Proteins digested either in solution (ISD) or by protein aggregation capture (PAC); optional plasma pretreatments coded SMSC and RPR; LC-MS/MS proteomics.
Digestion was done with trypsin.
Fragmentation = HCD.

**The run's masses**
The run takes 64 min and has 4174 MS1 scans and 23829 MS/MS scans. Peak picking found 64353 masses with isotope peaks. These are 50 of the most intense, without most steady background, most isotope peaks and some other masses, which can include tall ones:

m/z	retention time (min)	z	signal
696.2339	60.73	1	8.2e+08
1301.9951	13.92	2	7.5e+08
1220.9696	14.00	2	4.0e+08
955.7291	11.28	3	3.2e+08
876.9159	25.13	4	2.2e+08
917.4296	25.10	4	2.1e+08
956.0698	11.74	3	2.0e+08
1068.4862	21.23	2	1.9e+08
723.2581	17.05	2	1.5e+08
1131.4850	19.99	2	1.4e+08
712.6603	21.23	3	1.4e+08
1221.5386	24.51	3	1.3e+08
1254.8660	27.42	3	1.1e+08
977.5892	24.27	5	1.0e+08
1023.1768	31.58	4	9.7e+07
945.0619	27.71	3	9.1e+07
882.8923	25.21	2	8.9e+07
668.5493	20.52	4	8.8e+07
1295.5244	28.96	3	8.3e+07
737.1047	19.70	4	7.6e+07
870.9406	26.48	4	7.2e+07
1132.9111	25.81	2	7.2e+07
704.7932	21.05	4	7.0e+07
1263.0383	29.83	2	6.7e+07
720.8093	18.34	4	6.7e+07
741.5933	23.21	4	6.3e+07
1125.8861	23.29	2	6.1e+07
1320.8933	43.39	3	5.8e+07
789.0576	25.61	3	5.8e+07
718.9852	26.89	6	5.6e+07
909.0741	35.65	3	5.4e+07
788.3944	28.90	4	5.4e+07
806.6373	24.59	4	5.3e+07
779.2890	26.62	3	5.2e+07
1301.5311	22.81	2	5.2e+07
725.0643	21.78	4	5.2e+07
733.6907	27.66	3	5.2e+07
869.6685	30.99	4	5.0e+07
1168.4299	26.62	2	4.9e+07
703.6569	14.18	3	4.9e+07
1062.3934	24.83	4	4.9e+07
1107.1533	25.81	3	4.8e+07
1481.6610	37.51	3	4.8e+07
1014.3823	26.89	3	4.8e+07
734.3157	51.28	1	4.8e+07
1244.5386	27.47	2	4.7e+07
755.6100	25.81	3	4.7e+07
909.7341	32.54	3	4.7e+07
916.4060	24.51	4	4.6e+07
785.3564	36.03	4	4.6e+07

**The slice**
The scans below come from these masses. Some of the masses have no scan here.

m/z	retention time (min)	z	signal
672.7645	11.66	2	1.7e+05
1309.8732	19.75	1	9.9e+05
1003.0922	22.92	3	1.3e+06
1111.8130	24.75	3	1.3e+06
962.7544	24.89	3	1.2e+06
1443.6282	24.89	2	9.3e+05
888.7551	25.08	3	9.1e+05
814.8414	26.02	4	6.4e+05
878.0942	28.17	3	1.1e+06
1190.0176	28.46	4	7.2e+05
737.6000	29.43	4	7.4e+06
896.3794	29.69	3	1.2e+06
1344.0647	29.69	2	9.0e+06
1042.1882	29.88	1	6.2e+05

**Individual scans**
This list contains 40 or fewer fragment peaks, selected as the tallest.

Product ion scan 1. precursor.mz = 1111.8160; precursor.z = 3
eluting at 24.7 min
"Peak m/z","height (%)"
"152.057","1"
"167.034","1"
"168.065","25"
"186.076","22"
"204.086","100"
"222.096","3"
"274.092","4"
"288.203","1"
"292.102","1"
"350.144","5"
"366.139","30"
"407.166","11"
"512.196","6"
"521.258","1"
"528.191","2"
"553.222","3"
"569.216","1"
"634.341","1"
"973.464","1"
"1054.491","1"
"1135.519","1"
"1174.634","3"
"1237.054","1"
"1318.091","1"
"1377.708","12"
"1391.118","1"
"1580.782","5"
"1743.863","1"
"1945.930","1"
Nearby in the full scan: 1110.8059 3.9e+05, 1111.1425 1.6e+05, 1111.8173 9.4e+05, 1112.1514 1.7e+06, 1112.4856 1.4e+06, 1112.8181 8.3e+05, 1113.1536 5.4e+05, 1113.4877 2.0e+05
Peaks accounted for: 521.26 [y5], 634.34 [y6], 168.07 [HexNAc-2H2O], 186.08 [HexNAc-H2O], 204.09 [HexNAc], 366.14 [HexHexNAc], 512.20 [HexHexNAcFuc], 528.19 [Hex2HexNAc], 1174.63 [Y0], 1377.71 [Y1], 1580.78 [Y2]
Best match: IVDVNLTSEGK, glycosylated (about 2159 Da of glycan, composition uncertain)
Certainty: probable, 90%

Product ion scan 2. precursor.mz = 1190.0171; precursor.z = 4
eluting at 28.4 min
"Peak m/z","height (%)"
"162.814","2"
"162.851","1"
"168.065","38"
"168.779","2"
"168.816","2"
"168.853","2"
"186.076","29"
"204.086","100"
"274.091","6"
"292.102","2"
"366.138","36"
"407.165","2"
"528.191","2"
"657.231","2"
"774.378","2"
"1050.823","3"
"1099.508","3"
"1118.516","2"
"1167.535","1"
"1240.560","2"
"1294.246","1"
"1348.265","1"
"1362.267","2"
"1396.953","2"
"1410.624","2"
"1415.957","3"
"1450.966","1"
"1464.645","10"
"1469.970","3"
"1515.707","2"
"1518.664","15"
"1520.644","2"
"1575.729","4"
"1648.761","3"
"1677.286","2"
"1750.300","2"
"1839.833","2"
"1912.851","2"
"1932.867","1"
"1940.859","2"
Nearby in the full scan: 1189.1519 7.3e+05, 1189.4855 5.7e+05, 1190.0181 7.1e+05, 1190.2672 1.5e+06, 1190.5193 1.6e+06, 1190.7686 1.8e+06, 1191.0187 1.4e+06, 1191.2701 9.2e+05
Peaks accounted for: no ion series assigned
Best match: no peptide assigned

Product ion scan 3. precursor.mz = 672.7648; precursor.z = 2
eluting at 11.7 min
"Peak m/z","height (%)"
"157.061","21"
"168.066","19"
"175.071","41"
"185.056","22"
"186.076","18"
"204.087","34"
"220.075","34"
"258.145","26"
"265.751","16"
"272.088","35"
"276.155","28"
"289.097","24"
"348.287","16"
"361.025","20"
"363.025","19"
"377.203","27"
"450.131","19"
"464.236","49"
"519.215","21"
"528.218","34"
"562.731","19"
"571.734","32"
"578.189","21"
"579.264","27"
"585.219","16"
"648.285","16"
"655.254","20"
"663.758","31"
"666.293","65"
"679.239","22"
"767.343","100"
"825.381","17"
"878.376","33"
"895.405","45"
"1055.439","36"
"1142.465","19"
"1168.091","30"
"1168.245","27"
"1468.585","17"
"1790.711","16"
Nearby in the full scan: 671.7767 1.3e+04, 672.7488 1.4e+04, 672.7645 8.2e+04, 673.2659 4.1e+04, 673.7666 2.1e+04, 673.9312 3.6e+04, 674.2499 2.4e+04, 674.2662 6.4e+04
Peaks accounted for: 276.16 [y2], 377.20 [y3], 464.24 [y4], 579.26 [y5], 666.29 [y6], 767.34 [y7], 895.41 [y8], 1055.44 [y9], 528.22 [y9(2+)], 1142.47 [y10], 571.73 [y10(2+)], 450.13 [b4], 578.19 [b5], 679.24 [b6], 258.15 [y2-H2O], 648.29 [y6-H2O], 878.38 [y8-NH3], 519.22 [y9-H2O(2+)], 562.73 [y10-H2O(2+)], 185.06 [b2-H2O], 272.09 [b3-H2O], 175.07 [a2], 663.76 [parent-H2O(2+)], 289.10 [internal C(cam)Q]
Best match: DSSC(cam)QTSDSTEK
Certainty: secure, 99%

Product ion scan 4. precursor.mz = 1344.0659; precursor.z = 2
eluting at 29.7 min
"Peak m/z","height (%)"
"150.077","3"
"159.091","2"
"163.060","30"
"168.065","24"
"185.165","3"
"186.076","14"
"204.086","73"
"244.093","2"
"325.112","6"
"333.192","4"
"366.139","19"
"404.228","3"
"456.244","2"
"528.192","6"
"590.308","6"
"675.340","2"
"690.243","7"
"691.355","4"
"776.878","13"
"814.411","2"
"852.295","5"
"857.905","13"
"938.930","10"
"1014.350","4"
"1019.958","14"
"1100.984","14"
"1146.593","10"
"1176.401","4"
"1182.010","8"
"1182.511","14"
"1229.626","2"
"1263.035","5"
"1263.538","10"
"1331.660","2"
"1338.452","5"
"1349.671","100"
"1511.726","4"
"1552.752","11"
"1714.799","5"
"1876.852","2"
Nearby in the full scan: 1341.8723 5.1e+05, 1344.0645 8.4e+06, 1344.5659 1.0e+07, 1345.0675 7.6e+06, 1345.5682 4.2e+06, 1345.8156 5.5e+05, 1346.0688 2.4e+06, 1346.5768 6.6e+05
Peaks accounted for: 333.19 [y2], 404.23 [y3], 590.31 [y4], 691.36 [y5], 456.24 [b4], 814.41 [b7], 185.17 [a2], 168.07 [HexNAc-2H2O], 186.08 [HexNAc-H2O], 204.09 [HexNAc], 366.14 [HexHexNAc], 528.19 [Hex2HexNAc], 675.34 [Y1(2+)], 776.88 [Y2(2+)], 857.91 [Y3(2+)], 938.93 [Y4(2+)], 1019.96 [Y5(2+)], 1146.59 [Y0], 1349.67 [Y1], 1552.75 [Y2], 1714.80 [Y3], 1876.85 [Y4], 244.09 [internal NE], 159.09 [imm W]
Best match: VIN(HexNAc2Hex7)ETWAWK
Certainty: probable, 90%

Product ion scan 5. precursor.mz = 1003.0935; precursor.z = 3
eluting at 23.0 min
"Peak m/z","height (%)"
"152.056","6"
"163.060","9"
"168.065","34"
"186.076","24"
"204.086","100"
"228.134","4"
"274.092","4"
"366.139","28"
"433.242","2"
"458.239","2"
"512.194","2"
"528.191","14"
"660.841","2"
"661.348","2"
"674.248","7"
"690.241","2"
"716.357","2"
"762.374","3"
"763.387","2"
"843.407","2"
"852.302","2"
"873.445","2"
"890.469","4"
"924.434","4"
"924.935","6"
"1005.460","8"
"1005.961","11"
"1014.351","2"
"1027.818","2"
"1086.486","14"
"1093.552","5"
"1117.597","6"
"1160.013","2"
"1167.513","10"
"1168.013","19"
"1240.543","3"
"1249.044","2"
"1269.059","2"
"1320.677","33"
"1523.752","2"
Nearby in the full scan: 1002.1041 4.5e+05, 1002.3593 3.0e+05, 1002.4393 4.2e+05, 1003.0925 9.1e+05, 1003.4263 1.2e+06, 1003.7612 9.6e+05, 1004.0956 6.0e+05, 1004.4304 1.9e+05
Peaks accounted for: no ion series assigned
Best match: unidentified

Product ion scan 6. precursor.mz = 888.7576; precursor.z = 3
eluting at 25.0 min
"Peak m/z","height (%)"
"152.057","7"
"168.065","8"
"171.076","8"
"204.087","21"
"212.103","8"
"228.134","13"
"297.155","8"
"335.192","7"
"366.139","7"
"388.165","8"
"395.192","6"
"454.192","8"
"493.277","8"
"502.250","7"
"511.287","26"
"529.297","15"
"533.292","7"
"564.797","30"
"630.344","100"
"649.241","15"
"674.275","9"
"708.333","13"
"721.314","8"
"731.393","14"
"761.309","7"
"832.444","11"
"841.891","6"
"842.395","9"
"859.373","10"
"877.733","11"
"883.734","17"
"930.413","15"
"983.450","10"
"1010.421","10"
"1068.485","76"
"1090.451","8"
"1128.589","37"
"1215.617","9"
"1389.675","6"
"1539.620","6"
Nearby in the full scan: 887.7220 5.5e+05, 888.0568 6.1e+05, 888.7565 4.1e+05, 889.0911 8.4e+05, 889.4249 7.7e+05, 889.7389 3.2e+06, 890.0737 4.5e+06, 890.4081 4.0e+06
Peaks accounted for: no ion series assigned
Best match: no confident match

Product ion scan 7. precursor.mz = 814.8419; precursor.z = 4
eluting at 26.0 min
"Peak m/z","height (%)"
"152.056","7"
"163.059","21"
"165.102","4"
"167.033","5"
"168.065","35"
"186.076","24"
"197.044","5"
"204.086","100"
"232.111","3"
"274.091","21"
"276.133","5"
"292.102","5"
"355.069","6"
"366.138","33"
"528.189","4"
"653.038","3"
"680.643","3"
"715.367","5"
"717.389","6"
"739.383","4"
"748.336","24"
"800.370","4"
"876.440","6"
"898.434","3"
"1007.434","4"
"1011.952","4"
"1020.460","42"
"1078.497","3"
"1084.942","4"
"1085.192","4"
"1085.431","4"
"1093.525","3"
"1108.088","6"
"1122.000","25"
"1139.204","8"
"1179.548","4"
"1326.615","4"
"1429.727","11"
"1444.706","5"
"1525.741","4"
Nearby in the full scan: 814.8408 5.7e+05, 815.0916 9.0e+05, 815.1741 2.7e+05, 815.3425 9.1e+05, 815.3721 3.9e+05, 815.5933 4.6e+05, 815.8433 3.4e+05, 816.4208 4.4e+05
Peaks accounted for: 739.38 [y7], 876.44 [y8], 1078.50 [y10], 1179.55 [y11], 1326.62 [y12], 168.07 [HexNAc-2H2O], 186.08 [HexNAc-H2O], 204.09 [HexNAc], 366.14 [HexHexNAc], 528.19 [Hex2HexNAc], 680.64 [Y0(3+)], 748.34 [Y1(3+)], 1020.46 [Y0(2+)], 1122.00 [Y1(2+)]
Best match: NSTFTYFTSDHGGHLEAR with an N-glycan of about 1216 Da, composition not settled
Certainty: probable, 90%

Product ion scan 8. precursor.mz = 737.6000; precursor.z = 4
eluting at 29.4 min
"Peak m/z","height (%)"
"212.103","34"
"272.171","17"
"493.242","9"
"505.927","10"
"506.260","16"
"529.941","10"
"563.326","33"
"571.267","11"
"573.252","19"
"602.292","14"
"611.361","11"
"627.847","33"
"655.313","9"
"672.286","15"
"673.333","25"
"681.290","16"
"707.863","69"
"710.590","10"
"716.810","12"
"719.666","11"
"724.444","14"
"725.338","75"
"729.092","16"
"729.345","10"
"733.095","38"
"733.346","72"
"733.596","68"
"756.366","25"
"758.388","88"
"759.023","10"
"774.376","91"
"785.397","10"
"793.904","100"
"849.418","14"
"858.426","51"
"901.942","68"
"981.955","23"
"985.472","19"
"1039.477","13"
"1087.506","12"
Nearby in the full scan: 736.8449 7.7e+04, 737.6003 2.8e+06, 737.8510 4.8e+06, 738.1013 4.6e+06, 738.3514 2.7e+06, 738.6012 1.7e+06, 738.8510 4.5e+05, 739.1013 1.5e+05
Peaks accounted for: 272.17 [y2], 563.33 [y10(2+)], 627.85 [y11(2+)], 707.86 [y12(2+)], 758.39 [y13(2+)], 505.93 [y13(3+)], 793.90 [y14(2+)], 858.43 [y15(2+)], 901.94 [y16(2+)], 981.96 [y17(2+)], 1087.51 [y19(2+)], 725.34 [y19(3+)], 759.02 [y20(3+)], 602.29 [b5], 673.33 [b6], 774.38 [b7], 985.47 [b9], 493.24 [b9(2+)], 573.25 [b10(2+)], 681.29 [b12(2+)], 716.81 [b13(2+)], 611.36 [y5-NH3], 724.44 [y6-NH3], 785.40 [y14-NH3(2+)], 849.42 [y15-H2O(2+)], 655.31 [b6-H2O], 756.37 [b7-H2O], 672.29 [b12-H2O(2+)], 733.10 [parent-H2O(4+)], 733.35 [parent-NH3(4+)], 212.10 [internal PN], 506.26 [y13(3+) isotope], 733.60 [parent-NH3(4+) isotope]
Best match: KGETWATPNC(cam)SEATC(cam)EGNNVISLRPR
Certainty: probable, 90%

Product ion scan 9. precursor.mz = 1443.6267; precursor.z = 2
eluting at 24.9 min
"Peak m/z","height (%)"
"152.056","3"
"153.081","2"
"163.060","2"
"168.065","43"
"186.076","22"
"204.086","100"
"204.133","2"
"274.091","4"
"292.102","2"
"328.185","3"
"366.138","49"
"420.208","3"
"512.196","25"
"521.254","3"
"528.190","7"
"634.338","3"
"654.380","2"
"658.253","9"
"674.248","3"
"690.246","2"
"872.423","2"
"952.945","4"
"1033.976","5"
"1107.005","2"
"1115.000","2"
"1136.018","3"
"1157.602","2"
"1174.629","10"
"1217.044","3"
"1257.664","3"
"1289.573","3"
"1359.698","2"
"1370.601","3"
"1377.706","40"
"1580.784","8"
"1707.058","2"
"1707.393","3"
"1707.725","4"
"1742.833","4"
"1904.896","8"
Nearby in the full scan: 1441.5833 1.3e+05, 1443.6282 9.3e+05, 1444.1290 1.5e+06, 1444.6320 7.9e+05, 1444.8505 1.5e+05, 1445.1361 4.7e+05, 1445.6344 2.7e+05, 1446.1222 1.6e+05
Peaks accounted for: 204.13 [y2], 420.21 [y4], 521.25 [y5], 634.34 [y6], 328.19 [b3], 654.38 [b6], 168.07 [HexNAc-2H2O], 186.08 [HexNAc-H2O], 204.09 [HexNAc], 366.14 [HexHexNAc], 512.20 [HexHexNAcFuc], 528.19 [Hex2HexNAc], 952.95 [Y4(2+)], 1033.98 [Y5(2+)], 1174.63 [Y0], 1377.71 [Y1], 1580.78 [Y2], 1742.83 [Y3], 1904.90 [Y4]
Best match: IVDVNLTSEGK carrying about 1712 Da of N-glycan of unsettled composition
Certainty: probable, 90%

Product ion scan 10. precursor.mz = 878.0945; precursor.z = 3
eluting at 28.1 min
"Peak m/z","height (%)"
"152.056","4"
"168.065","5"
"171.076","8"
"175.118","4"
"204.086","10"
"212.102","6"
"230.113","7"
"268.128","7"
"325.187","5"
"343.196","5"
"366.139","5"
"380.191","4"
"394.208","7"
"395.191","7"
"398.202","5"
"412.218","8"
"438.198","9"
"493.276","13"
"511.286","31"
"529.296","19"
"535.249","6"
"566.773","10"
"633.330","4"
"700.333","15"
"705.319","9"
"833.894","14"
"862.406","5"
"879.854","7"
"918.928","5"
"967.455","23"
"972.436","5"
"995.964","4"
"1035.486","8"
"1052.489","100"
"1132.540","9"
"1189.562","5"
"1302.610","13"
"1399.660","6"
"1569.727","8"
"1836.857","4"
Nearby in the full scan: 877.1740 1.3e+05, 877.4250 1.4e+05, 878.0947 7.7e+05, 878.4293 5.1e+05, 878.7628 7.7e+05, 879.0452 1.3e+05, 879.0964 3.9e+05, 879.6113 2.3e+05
Peaks accounted for: 175.12 [y1], 633.33 [y7], 1035.49 [y11], 1132.54 [y12], 566.77 [y12(2+)], 1189.56 [y13], 1302.61 [y14], 1399.66 [y15], 700.33 [y15(2+)], 1569.73 [y17], 833.89 [y18(2+)], 862.41 [y19(2+)], 1836.86 [y20], 918.93 [y20(2+)], 967.46 [y21(2+)], 995.96 [y22(2+)], 1052.49 [y23(2+)], 230.11 [b2], 343.20 [b3], 529.30 [b5], 212.10 [b2-H2O], 325.19 [b3-H2O], 412.22 [b4-H2O], 511.29 [b5-H2O], 171.08 [internal P(ox)G], 268.13 [internal P(ox)GP], 438.20 [internal P(ox)GPP(ox)G], 535.25 [internal P(ox)GPP(ox)GP]
Best match: QTISVP(ox)GPP(ox)GPP(ox)GPP(ox)GPP(ox)GTMGASSGVR
Certainty: uncertain, 60%
Not ruled out: QTISVP(ox)GPP(ox)GPP(ox)GPP(ox)GPPGTM(ox)GASSGVR, outside chance, 15%

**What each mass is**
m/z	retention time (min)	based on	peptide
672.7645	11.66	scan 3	DSSC(cam)QTSDSTEK
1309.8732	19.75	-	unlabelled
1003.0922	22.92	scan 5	unlabelled
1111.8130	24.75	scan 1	IVDVNLTSEGK carrying about 2159 Da of N-glycan of unsettled composition
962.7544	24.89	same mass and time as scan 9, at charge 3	IVDVNLTSEGK carrying about 1712 Da of N-glycan of unsettled composition
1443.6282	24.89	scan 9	IVDVNLTSEGK plus an N-glycan near 1712 Da; its composition is open
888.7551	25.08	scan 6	unlabelled
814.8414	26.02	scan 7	NSTFTYFTSDHGGHLEAR carrying about 1216 Da of N-glycan of unsettled composition
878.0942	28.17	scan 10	QTISVP(ox)GPP(ox)GPP(ox)GPP(ox)GPP(ox)GTMGASSGVR (uncertain)
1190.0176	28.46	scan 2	unlabelled
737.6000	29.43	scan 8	KGETWATPNC(cam)SEATC(cam)EGNNVISLRPR
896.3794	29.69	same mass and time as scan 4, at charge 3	VIN(HexNAc2Hex7)ETWAWK
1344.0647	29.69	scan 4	VIN(HexNAc2Hex7)ETWAWK
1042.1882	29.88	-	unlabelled